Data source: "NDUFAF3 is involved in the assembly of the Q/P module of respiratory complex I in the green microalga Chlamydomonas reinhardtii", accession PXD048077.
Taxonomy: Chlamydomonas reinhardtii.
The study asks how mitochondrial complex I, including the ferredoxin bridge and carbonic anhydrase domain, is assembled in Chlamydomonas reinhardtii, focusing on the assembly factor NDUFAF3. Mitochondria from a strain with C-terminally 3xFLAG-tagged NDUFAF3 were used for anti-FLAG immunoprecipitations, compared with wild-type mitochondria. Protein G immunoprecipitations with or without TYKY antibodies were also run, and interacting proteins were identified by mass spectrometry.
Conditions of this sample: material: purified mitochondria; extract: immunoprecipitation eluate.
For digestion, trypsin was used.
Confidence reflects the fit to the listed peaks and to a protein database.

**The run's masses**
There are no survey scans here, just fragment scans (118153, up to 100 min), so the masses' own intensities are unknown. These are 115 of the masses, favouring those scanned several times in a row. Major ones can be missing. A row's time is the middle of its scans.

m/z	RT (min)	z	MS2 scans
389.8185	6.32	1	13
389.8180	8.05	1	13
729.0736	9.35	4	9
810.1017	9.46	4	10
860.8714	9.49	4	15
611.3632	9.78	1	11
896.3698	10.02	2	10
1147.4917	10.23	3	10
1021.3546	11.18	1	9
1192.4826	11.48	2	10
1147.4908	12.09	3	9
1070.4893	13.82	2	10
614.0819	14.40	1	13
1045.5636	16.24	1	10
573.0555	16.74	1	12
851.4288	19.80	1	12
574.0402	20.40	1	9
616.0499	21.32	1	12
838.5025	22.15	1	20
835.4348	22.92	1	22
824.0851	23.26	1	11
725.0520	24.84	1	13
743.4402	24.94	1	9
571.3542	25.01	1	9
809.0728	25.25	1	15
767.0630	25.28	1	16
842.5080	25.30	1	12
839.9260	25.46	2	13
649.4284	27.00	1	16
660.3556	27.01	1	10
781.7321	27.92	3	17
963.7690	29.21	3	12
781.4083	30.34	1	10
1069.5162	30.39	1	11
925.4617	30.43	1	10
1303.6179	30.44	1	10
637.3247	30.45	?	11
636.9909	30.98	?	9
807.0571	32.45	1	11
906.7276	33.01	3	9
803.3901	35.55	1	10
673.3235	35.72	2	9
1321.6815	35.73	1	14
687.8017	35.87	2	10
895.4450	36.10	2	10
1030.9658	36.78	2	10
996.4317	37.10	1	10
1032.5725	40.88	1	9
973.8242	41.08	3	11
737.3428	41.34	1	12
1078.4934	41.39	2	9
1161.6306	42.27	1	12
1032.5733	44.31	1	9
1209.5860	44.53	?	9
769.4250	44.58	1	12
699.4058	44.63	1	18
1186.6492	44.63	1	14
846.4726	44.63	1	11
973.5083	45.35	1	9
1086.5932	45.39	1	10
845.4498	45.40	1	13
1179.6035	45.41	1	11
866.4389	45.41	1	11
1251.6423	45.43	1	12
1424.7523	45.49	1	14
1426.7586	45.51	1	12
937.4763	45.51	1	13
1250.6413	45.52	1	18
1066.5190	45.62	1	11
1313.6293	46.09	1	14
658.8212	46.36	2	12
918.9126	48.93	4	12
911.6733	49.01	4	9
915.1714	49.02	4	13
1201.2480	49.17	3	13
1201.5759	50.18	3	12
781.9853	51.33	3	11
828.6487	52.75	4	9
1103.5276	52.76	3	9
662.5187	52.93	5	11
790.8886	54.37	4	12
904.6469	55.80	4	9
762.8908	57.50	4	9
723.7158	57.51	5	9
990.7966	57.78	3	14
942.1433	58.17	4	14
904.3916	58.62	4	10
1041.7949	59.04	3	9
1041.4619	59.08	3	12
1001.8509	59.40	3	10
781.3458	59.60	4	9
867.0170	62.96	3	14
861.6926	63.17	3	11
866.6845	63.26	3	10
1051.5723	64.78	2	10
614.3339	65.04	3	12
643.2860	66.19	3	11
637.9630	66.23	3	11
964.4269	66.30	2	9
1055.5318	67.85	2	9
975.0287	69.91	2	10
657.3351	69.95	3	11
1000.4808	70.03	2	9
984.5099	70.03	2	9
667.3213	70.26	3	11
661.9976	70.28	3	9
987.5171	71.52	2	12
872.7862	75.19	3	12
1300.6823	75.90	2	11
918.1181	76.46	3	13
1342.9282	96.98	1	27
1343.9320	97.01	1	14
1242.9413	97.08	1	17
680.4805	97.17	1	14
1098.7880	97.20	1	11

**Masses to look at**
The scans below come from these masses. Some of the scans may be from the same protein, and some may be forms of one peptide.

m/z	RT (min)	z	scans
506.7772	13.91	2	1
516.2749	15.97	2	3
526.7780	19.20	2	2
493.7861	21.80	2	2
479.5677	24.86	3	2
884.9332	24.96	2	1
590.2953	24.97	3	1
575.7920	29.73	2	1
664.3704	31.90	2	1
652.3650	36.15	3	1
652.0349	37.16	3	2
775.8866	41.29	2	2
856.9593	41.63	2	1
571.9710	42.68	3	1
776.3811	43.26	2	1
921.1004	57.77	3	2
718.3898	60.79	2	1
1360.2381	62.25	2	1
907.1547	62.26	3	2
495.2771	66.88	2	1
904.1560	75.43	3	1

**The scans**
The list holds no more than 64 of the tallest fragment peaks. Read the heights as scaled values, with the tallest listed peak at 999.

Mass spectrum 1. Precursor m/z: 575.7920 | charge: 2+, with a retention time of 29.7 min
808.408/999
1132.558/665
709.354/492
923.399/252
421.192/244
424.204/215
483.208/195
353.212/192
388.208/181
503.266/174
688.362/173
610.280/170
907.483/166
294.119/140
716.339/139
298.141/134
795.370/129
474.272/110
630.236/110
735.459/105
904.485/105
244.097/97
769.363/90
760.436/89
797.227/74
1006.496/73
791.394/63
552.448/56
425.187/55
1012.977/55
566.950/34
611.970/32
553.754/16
Peptide candidates:
1. QDVVVFQC[Carbamidomethyl]R	secure
Matched peaks: {"b2": 244.10, "internal VVFQ": 474.27, "y4": 610.28, "b6": 688.36, "y5": 709.35, "y6-NH3": 791.39, "y6": 808.41, "y7": 907.48}

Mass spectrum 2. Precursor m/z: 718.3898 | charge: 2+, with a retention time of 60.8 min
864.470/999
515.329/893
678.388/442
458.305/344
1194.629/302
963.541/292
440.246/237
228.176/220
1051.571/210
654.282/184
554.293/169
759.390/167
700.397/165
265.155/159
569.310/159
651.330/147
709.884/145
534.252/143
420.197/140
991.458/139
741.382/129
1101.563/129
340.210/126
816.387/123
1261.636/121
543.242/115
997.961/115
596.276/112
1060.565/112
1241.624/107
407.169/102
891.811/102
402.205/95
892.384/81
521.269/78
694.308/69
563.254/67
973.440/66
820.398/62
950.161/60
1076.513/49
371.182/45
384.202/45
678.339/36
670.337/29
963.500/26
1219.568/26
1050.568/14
Peptide candidates:
1. LGAGSSVWYGAVLR	secure
Matched peaks: {"internal WYG": 407.17, "y4": 458.31, "y5": 515.33, "b7-H2O": 554.29, "y10^2": 569.31, "y6": 678.39, "precursor-NH3^2": 709.88, "y7": 864.47, "y8": 963.54, "y9": 1050.57, "y11": 1194.63, "b13": 1261.64}

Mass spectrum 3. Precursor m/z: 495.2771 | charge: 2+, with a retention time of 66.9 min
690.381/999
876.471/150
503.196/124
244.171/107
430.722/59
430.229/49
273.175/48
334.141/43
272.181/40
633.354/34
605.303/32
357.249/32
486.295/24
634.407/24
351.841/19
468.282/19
Peptide candidates:
1. LWGFELPK	secure
Matched peaks: {"a2": 272.18, "internal GFE": 334.14, "y3": 357.25, "y7-NH3^2": 430.23, "y4-H2O": 468.28, "y4": 486.30, "y5": 633.35, "y6": 690.38, "y7": 876.47}

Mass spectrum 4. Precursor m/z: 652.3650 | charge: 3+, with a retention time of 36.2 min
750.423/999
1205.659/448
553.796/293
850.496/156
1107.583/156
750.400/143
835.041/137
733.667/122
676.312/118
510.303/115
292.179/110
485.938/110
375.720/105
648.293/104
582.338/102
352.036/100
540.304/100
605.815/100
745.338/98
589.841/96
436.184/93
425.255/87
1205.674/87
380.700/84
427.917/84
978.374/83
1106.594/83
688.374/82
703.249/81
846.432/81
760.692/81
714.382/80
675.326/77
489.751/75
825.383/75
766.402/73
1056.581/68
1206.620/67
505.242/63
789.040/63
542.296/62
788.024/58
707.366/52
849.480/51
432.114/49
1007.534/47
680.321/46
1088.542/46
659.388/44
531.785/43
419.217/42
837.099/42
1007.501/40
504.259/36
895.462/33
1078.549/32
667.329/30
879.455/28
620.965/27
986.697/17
Peptide candidates:
1. KPDVPVN[Deamidated]AGQVVPAPPAAAR	outside chance
2. KPDVPVNAGQ[Deamidated]VVPAPPAAAR	outside chance
Positional isomers that this scan does not fully resolve.
Matched peaks for the first candidate: {"y8^2": 375.72, "y9^2": 425.26, "b10^2": 504.26, "b11^2": 553.80, "y6": 582.34, "y8": 750.42, "y9": 849.48, "b9": 879.46, "b10": 1007.50, "b11": 1106.59, "b12": 1205.66}

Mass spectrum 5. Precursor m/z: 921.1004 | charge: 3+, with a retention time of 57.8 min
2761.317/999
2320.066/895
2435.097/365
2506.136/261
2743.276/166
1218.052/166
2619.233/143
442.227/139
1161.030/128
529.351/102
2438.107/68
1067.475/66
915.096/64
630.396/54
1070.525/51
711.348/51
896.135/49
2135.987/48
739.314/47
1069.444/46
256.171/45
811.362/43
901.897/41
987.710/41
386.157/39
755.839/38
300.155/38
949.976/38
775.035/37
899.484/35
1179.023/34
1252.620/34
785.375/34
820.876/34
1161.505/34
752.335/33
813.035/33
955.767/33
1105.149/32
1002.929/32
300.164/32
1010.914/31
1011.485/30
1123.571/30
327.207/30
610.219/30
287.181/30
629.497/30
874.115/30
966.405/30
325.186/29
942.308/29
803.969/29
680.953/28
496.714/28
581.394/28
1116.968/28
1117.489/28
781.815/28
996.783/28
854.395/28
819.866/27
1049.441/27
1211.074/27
Peptide candidates:
1. AALADPSNSVHQ[Deamidated]MWEYDSQTALVAR	favoured
2. AALADPSN[Deamidated]SVHQMWEYDSQTALVAR	outside chance
Positional isomers that this scan does not fully resolve.
Matched peaks for the first candidate: {"internal LAD": 300.16, "b4": 327.21, "b5": 442.23, "y5": 529.35, "y6": 630.40, "y12-NH3^2": 711.35, "y13^2": 785.38, "b15-NH3^2": 811.36, "b15^2": 819.87, "precursor-H2O^3": 915.10, "y17^2": 1011.49, "b20^2": 1116.97, "y10": 1123.57, "y21^2": 1218.05, "y11": 1252.62, "y18": 2135.99, "y20": 2320.07, "y21": 2435.10, "y22": 2506.14, "y23": 2619.23}

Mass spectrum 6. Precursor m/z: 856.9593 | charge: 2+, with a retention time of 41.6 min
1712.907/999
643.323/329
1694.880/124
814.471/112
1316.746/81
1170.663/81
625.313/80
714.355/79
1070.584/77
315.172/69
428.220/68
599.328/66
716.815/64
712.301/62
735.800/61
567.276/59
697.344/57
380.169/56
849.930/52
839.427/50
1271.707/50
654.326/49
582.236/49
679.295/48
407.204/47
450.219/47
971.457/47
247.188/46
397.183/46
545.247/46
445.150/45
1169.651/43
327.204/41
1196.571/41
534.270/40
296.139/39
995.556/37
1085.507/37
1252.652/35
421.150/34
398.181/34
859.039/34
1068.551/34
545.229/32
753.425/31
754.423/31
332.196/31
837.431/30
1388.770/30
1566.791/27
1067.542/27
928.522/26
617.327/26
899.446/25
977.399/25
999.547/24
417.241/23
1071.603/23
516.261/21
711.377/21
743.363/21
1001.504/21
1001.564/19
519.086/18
Peptide candidates:
1. HSTAFVAANANVLGNVK	secure
Matched peaks: {"b4": 397.18, "y4": 417.24, "b9^2": 450.22, "b6-H2O": 625.31, "b6": 643.32, "b7": 714.36, "y8": 814.47, "b9": 899.45, "y9": 928.52, "y10": 999.55, "y11": 1070.58, "y12": 1169.65, "y13": 1316.75, "b16": 1566.79, "precursor": 1712.91}

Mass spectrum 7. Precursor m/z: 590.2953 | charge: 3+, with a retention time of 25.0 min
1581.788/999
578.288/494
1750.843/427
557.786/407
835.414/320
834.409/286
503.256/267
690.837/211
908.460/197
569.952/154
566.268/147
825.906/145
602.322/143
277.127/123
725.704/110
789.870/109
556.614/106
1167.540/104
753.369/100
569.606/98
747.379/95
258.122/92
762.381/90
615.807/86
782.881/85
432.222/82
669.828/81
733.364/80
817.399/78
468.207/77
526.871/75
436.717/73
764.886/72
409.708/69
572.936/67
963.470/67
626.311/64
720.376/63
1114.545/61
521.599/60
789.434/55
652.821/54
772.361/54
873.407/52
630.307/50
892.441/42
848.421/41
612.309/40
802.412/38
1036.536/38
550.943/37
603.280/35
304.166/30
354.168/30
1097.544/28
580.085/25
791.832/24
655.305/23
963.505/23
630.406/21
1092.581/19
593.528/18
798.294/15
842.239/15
Peptide candidates:
1. TSSLEHPGVQMVAQER	secure
Matched peaks: {"y2": 304.17, "y3": 432.22, "y4": 503.26, "y10^2": 557.79, "y5": 602.32, "y11^2": 626.31, "b6": 655.31, "y12^2": 690.84, "y6": 733.36, "y13^2": 747.38, "y15-NH3^2": 825.91, "y15^2": 834.41, "b9": 908.46, "y10-NH3": 1097.54, "b11": 1167.54}

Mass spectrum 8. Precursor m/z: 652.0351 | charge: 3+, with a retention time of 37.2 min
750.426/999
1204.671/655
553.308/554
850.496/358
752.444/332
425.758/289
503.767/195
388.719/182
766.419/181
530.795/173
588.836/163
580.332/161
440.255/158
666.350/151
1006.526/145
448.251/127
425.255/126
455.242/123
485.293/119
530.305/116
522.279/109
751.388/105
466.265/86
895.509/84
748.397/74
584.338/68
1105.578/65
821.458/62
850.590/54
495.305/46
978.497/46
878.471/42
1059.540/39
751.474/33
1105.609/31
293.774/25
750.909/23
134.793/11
Peptide candidates:
1. KPDVPVNAGQVVPAPPAAAR	probable
Matched peaks: {"y9^2": 425.26, "b4": 440.26, "y10-NH3^2": 466.27, "y5": 485.29, "b10^2": 503.77, "y11-NH3^2": 530.31, "b11^2": 553.31, "b7": 750.43, "b8": 821.46, "b9": 878.47, "b10": 1006.53, "b11": 1105.61, "b12": 1204.67}

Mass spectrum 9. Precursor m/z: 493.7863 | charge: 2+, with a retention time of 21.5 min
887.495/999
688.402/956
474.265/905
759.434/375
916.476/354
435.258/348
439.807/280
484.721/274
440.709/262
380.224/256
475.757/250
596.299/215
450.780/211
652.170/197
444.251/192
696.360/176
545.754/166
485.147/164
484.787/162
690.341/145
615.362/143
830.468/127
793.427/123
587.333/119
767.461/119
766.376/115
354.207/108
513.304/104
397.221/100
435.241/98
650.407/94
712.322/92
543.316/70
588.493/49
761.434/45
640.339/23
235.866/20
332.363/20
Peptide candidates:
1. VGAATIEAVR	secure
Matched peaks: {"y7^2": 380.22, "y9-H2O^2": 435.24, "y9^2": 444.25, "y4": 474.27, "precursor-H2O^2": 484.79, "b6": 513.30, "y6": 688.40, "y7": 759.43, "y8": 830.47, "y9": 887.50}

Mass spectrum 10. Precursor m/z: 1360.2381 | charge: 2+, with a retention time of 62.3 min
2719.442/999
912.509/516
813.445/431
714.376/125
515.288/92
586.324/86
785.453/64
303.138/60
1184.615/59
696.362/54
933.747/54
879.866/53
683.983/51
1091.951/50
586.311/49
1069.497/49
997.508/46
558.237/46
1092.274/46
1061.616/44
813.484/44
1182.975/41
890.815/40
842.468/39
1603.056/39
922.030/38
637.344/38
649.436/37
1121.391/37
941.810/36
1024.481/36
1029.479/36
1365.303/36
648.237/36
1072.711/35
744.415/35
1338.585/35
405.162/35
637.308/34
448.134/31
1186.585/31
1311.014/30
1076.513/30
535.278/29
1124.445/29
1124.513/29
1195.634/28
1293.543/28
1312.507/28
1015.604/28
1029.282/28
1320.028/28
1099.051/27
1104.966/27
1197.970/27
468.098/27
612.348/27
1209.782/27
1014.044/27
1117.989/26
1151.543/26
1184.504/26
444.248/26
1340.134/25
Peptide candidates:
1. SGSIVAAGAVVPPNTTIPSGQVWAGSPAK	probable
Matched peaks: {"b5": 444.25, "b6": 515.29, "b7": 586.32, "b9-H2O": 696.36, "b9": 714.38, "a10": 785.45, "b10": 813.45, "b11": 912.51, "y12": 1184.62, "precursor": 2719.44}

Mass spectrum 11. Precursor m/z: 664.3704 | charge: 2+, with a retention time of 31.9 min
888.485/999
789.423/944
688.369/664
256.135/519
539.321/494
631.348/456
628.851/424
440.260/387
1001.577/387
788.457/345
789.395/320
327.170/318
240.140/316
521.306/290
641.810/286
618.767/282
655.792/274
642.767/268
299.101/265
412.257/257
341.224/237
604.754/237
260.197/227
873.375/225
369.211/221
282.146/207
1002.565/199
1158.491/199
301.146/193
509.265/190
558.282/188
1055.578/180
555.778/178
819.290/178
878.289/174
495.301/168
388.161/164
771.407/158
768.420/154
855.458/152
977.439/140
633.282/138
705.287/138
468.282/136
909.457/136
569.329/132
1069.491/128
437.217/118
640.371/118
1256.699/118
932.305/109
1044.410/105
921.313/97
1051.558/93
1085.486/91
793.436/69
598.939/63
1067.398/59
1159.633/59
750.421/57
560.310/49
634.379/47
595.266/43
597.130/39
Peptide candidates:
1. APSAIVTGAASGIGR	secure
Matched peaks: {"b4": 327.17, "internal PSAI": 369.21, "internal PSAIV": 468.28, "b6-H2O": 521.31, "b6": 539.32, "y6": 560.31, "internal PSAIVT": 569.33, "y14^2": 628.85, "y7": 631.35, "b7": 640.37, "y8": 688.37, "b9-H2O": 750.42, "b9": 768.42, "y9-H2O": 771.41, "y9": 789.42, "y10": 888.49, "y11": 1001.58, "y12-NH3": 1055.58, "y13": 1159.63, "y14": 1256.70}

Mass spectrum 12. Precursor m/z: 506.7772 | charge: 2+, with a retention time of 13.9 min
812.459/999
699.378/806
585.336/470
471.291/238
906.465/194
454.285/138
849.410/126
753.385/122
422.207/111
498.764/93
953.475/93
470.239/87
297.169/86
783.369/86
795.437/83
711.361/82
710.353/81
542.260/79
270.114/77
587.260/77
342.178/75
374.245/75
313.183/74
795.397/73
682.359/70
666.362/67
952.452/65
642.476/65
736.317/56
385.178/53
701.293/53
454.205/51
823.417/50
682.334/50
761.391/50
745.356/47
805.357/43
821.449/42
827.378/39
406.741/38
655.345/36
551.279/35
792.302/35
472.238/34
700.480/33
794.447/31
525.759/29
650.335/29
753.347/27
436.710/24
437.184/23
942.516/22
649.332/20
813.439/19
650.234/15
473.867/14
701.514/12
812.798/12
Peptide candidates:
1. AELNNPNIK	secure
Matched peaks: {"internal LNN": 342.18, "y3": 374.25, "y7^2": 406.74, "y4": 471.29, "b5": 542.26, "y5": 585.34, "y6-NH3": 682.36, "y6": 699.38, "b7-NH3": 736.32, "b7": 753.35, "y7-NH3": 795.44, "y7": 812.46, "b8-NH3": 849.41}

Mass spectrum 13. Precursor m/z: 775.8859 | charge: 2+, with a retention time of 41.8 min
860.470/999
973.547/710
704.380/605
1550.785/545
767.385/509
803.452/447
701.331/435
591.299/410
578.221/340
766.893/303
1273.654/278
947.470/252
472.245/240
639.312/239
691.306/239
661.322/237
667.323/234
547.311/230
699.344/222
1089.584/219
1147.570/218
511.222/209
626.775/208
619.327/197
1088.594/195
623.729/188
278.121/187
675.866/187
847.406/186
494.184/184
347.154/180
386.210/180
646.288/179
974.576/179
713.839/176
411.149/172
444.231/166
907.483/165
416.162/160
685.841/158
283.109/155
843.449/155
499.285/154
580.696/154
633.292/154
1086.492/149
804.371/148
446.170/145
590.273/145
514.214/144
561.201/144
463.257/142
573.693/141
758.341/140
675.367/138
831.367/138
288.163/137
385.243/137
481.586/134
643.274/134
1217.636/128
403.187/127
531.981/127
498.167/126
Peptide candidates:
1. YNGQDLGVLEVESK	secure
Matched peaks: {"b4-NH3": 446.17, "b5-NH3": 561.20, "b5": 578.22, "y5": 591.30, "y13-NH3^2": 685.84, "b6": 691.31, "y6": 704.38, "precursor-H2O^2": 766.89, "precursor-NH3^2": 767.39, "y7": 803.45, "y8-NH3": 843.45, "b8": 847.41, "y8": 860.47, "y9": 973.55, "y10": 1088.59, "y12": 1273.65}

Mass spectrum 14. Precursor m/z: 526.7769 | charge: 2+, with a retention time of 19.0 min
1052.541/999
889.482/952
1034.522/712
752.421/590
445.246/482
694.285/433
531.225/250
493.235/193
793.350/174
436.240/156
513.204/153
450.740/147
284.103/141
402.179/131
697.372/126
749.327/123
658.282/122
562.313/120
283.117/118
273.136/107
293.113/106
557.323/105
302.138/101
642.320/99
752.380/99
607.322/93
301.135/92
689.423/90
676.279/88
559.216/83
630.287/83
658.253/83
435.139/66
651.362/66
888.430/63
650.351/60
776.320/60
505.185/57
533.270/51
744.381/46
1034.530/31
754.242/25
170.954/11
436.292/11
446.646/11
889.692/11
Peptide candidates:
1. YHTYEVLK	secure
Matched peaks: {"a2": 273.14, "b2-H2O": 283.12, "internal YE": 293.11, "b2": 301.14, "b3": 402.18, "y7-H2O^2": 436.24, "y7^2": 445.25, "internal TYEV": 493.24, "internal HTYE": 531.23, "y5": 651.36, "b5-H2O": 676.28, "b5": 694.29, "y6": 752.42, "b6": 793.35, "b7-H2O": 888.43, "y7": 889.48, "precursor": 1052.54}

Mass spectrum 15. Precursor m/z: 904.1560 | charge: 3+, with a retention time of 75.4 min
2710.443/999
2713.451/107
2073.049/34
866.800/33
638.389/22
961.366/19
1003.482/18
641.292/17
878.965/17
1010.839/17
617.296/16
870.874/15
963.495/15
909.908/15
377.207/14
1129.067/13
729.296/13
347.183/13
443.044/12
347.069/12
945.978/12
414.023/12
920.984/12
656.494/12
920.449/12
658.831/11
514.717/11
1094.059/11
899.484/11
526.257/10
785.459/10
Peptide candidates:
1. LPGSGLIFGLPVVLDTNNEAVKEGDR	uncertain
Matched peaks: {"b7": 638.39, "b8": 785.46, "y18^2": 963.50, "y19": 2073.05, "precursor": 2710.44}

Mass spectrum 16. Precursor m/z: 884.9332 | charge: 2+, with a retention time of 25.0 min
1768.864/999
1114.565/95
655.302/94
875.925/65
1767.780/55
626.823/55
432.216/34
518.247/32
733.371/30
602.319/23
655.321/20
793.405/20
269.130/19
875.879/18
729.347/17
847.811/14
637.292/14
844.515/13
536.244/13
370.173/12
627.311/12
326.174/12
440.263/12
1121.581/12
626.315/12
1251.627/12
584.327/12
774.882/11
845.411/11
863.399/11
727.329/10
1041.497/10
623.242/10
The same neutral mass as scan 7, at another charge and at about the same time. Shared peaks include that scan's b6, y3, y5, y6 and y11^2.
Peptide candidates:
1. TSSLEHPGVQMVAQER	probable
Matched peaks: {"y3": 432.22, "b5": 518.25, "y5": 602.32, "y11^2": 626.32, "a6": 627.31, "b6-H2O": 637.29, "b6": 655.30, "y6": 733.37, "precursor-H2O^2": 875.93, "y10": 1114.57, "y11": 1251.63, "precursor": 1768.86}

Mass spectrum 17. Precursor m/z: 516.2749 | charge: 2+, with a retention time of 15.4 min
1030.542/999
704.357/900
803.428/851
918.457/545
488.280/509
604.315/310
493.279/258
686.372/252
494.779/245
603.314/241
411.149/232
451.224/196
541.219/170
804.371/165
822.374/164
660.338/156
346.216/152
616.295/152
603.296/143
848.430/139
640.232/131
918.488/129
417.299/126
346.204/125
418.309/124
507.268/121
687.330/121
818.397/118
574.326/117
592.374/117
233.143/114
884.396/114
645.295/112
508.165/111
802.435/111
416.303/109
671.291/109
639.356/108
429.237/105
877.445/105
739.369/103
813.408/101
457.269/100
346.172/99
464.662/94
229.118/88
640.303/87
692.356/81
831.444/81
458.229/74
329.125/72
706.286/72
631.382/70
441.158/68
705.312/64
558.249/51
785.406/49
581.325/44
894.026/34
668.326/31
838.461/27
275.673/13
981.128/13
Peptide candidates:
1. LDVTDAAAQK	secure
Matched peaks: {"b2": 229.12, "y3": 346.20, "b4": 429.24, "y9-NH3^2": 451.22, "y5": 488.28, "precursor-H2O^2": 507.27, "y6": 603.31, "b7-H2O": 668.33, "y7-NH3": 687.33, "y7": 704.36, "b8-H2O": 739.37, "y8-H2O": 785.41, "y8": 803.43, "y9": 918.46}

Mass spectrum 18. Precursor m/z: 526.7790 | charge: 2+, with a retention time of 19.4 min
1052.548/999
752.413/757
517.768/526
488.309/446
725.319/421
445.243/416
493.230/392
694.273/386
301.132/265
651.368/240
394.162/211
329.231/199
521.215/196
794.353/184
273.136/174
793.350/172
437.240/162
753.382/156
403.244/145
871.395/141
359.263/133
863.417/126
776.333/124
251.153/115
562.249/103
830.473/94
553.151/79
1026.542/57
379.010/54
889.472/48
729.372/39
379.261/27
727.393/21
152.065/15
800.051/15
The same precursor as scan 14 and at about the same time. Recurring here: scan 14's b2, b5, b6, y5, y6, y7 and y7^2.
Peptide candidates:
1. YHTYEVLK	secure
Matched peaks: {"a2": 273.14, "b2": 301.13, "y3": 359.26, "internal TYE": 394.16, "y7^2": 445.24, "y4": 488.31, "internal TYEV": 493.23, "precursor-H2O^2": 517.77, "y5": 651.37, "b5": 694.27, "y6": 752.41, "b6": 793.35, "y7": 889.47}

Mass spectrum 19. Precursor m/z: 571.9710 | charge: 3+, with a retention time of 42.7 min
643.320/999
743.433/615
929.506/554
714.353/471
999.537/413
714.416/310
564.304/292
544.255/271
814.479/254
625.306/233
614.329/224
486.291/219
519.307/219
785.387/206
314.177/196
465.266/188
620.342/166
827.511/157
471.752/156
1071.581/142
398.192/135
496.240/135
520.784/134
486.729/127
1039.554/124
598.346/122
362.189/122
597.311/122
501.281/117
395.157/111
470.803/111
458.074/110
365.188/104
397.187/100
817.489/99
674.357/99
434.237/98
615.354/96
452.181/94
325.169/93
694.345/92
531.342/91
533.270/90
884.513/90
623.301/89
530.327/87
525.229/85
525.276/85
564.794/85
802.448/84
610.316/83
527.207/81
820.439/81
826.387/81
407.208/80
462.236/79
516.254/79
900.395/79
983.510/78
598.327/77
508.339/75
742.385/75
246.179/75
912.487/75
Against scan 6, the neutral mass is about 0.99 Da heavier. Recurring here: that scan's b4, b6, b7 and y8. Moved by the same mass: scan 6's y9 to 929.51, y11 to 1071.58.
Peptide candidates:
1. HSTAFVAAN[Deamidated]ANVLGNVK	secure
Matched peaks: {"y2": 246.18, "b4": 397.19, "a5": 516.25, "y5": 530.33, "b5": 544.26, "b6-H2O": 625.31, "b6": 643.32, "b7": 714.35, "y7": 743.43, "b8": 785.39, "y8": 814.48, "y9-NH3": 912.49, "y9": 929.51, "y10-NH3": 983.51, "y11": 1071.58}

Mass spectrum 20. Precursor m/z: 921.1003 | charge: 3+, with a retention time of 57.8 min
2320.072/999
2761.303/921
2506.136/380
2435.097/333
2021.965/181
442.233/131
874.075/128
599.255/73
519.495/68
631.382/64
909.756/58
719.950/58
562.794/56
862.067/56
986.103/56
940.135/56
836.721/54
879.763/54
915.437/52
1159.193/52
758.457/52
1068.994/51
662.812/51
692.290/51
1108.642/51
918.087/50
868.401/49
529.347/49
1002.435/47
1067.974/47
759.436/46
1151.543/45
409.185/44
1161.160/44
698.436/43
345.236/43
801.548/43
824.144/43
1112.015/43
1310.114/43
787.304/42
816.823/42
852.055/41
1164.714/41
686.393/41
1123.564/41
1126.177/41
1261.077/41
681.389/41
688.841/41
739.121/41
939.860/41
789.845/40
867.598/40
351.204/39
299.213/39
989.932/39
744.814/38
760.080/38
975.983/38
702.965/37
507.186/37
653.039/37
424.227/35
Peptide candidates:
1. AALADPSNSVHQ[Deamidated]MWEYDSQTALVAR	uncertain
2. AALADPSN[Deamidated]SVHQMWEYDSQTALVAR	outside chance
Positional isomers that this scan does not fully resolve.
Matched peaks for the first candidate: {"b5": 442.23, "y5": 529.35, "y7": 758.46, "precursor-NH3^3": 915.44, "b18^2": 1002.44, "y19^2": 1112.02, "y20-H2O^2": 1151.54, "y23^2": 1310.11, "y17": 2021.97, "y20": 2320.07, "y21": 2435.10, "y22": 2506.14, "precursor": 2761.30}

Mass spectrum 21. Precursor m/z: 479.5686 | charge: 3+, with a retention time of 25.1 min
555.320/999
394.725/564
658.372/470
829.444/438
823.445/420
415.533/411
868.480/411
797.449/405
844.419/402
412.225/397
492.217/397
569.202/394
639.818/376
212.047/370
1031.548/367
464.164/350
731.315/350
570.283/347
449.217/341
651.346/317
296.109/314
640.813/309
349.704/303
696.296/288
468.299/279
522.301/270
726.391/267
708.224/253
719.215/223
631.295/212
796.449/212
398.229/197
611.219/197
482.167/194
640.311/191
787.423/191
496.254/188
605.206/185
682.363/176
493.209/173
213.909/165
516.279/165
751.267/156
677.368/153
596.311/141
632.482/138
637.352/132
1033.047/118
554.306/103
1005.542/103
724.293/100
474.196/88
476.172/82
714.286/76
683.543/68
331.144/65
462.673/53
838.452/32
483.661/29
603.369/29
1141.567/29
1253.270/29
Peptide candidates:
1. SASC[Carbamidomethyl]YAELSAIHK	secure
Matched peaks: {"y4": 468.30, "internal ASC[Carbamidomethyl]Y": 482.17, "y9^2": 516.28, "y5": 555.32, "b5": 569.20, "y11-NH3^2": 631.30, "y11^2": 639.82, "b7-H2O": 751.27, "y7": 797.45, "y8": 868.48, "y9": 1031.55}

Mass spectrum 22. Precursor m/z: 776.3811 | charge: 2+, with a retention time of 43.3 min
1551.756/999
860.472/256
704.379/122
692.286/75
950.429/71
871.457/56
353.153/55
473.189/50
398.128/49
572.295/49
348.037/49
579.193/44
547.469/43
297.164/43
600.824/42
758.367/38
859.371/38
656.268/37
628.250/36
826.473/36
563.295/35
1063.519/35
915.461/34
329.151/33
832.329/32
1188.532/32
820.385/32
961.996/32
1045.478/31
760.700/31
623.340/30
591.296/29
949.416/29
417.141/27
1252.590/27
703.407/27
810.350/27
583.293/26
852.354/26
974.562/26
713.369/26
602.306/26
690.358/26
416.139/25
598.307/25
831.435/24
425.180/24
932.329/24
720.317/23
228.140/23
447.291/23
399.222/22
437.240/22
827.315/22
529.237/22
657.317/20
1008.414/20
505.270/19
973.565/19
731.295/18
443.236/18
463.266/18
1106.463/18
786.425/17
Compared with scan 13, the neutral mass is about 0.99 Da heavier. Shared peaks include scan 13's y5, y6, y8 and y9. Shifted by that mass: scan 13's b6 to 692.29.
Peptide candidates:
1. YN[Deamidated]GQDLGVLEVESK	favoured
Matched peaks: {"y5": 591.30, "b6": 692.29, "y6": 704.38, "b7-H2O": 731.30, "y7-NH3": 786.43, "y8": 860.47, "y9": 973.57, "precursor": 1551.76}

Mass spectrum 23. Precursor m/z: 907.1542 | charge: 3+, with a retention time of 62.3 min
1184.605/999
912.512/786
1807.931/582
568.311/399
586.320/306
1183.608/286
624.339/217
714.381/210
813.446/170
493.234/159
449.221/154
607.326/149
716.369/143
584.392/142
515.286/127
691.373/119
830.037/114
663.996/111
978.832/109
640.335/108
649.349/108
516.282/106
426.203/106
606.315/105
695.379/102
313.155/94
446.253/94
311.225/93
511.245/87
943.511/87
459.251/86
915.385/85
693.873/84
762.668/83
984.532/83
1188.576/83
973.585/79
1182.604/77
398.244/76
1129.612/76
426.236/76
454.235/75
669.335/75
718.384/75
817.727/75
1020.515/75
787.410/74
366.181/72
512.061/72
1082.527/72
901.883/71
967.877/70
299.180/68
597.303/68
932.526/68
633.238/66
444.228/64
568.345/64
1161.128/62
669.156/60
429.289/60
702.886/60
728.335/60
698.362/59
The same neutral mass as scan 10, at another charge and at about the same time. The peaks in common include that scan's b6, b7, b9, b10, b11 and y12.
Peptide candidates:
1. SGSIVAAGAVVPPNTTIPSGQVWAGSPAK	probable
Matched peaks: {"b5-H2O": 426.24, "y5": 459.25, "b6": 515.29, "b7-H2O": 568.31, "b7": 586.32, "internal PPNTTI": 624.34, "y13-H2O^2": 640.34, "y13^2": 649.35, "y7-H2O": 698.36, "b9": 714.38, "y7": 716.37, "b10": 813.45, "b11": 912.51, "y9": 943.51, "y24-H2O^2": 1129.61, "y12": 1184.61, "y18": 1807.93}

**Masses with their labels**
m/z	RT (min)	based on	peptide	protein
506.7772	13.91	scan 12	AELNNPNIK	sulfate adenylyltransferase (A8I3V3)
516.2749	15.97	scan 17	LDVTDAAAQK	Enoyl reductase (ER) domain-containing protein (A0A2K3CV96)
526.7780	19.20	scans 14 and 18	YHTYEVLK	sulfate adenylyltransferase (A8I3V3)
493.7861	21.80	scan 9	VGAATIEAVR	Uncharacterized protein (A0A2K3DP67)
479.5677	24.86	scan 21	SASC[Carbamidomethyl]YAELSAIHK	Gclp1
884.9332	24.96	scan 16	TSSLEHPGVQMVAQER	sulfate adenylyltransferase (A8I3V3)
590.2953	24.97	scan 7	TSSLEHPGVQMVAQER	sulfate adenylyltransferase (A8I3V3)
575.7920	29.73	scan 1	QDVVVFQC[Carbamidomethyl]R	sulfate adenylyltransferase (A8I3V3)
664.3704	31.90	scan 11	APSAIVTGAASGIGR	Enoyl reductase (ER) domain-containing protein (A0A2K3CV96)
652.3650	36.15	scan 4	KPDVPVN[Deamidated]AGQVVPAPPAAAR (only a guess)	Gclp1, if the peptide is right
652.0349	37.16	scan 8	KPDVPVNAGQVVPAPPAAAR	Gclp1
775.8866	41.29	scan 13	YNGQDLGVLEVESK	sulfate adenylyltransferase (A8I3V3)
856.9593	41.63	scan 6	HSTAFVAANANVLGNVK	Gclp1
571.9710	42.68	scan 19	HSTAFVAAN[Deamidated]ANVLGNVK	Gclp1
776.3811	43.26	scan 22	YN[Deamidated]GQDLGVLEVESK (uncertain)	sulfate adenylyltransferase (A8I3V3), if the peptide is right
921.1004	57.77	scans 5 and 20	AALADPSNSVHQ[Deamidated]MWEYDSQTALVAR (site uncertain)	Gclp1
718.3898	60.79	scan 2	LGAGSSVWYGAVLR	Gclp1
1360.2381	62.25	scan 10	SGSIVAAGAVVPPNTTIPSGQVWAGSPAK	Gclp1
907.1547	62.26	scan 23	SGSIVAAGAVVPPNTTIPSGQVWAGSPAK	Gclp1
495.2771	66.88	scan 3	LWGFELPK	sulfate adenylyltransferase (A8I3V3)
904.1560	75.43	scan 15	LPGSGLIFGLPVVLDTNNEAVKEGDR (uncertain)	sulfate adenylyltransferase (A8I3V3), if the peptide is right

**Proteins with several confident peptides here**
- Scans 1, 3, 7, 12, 13, 14, 16 and 18: 6 peptides of sulfate adenylyltransferase (CHLRE_02g107450v5, A8I3V3). These scans cover residues 145-158, 173-188, 197-204, 223-231 and 277-293 of its 429 residues. Scans 15 and 22 may belong here too.
- Scans 2, 5, 6, 8, 10, 19, 21 and 23: 6 peptides of Mitochondrial NADH:ubiquinone oxidoreductase 32 kDa subunit (Gclp1, Q6S7R7). These scans cover residues 73-92, 105-135, 208-236, 252-264 and 285-309 of its 312 residues. Scans 4 and 20 may belong here too.
- Scans 11 and 17: 2 peptides of Enoyl reductase (ER) domain-containing protein (CHLRE_16g677950v5, A0A2K3CV96). These scans cover residues 2-16 and 63-72 of its 690 residues.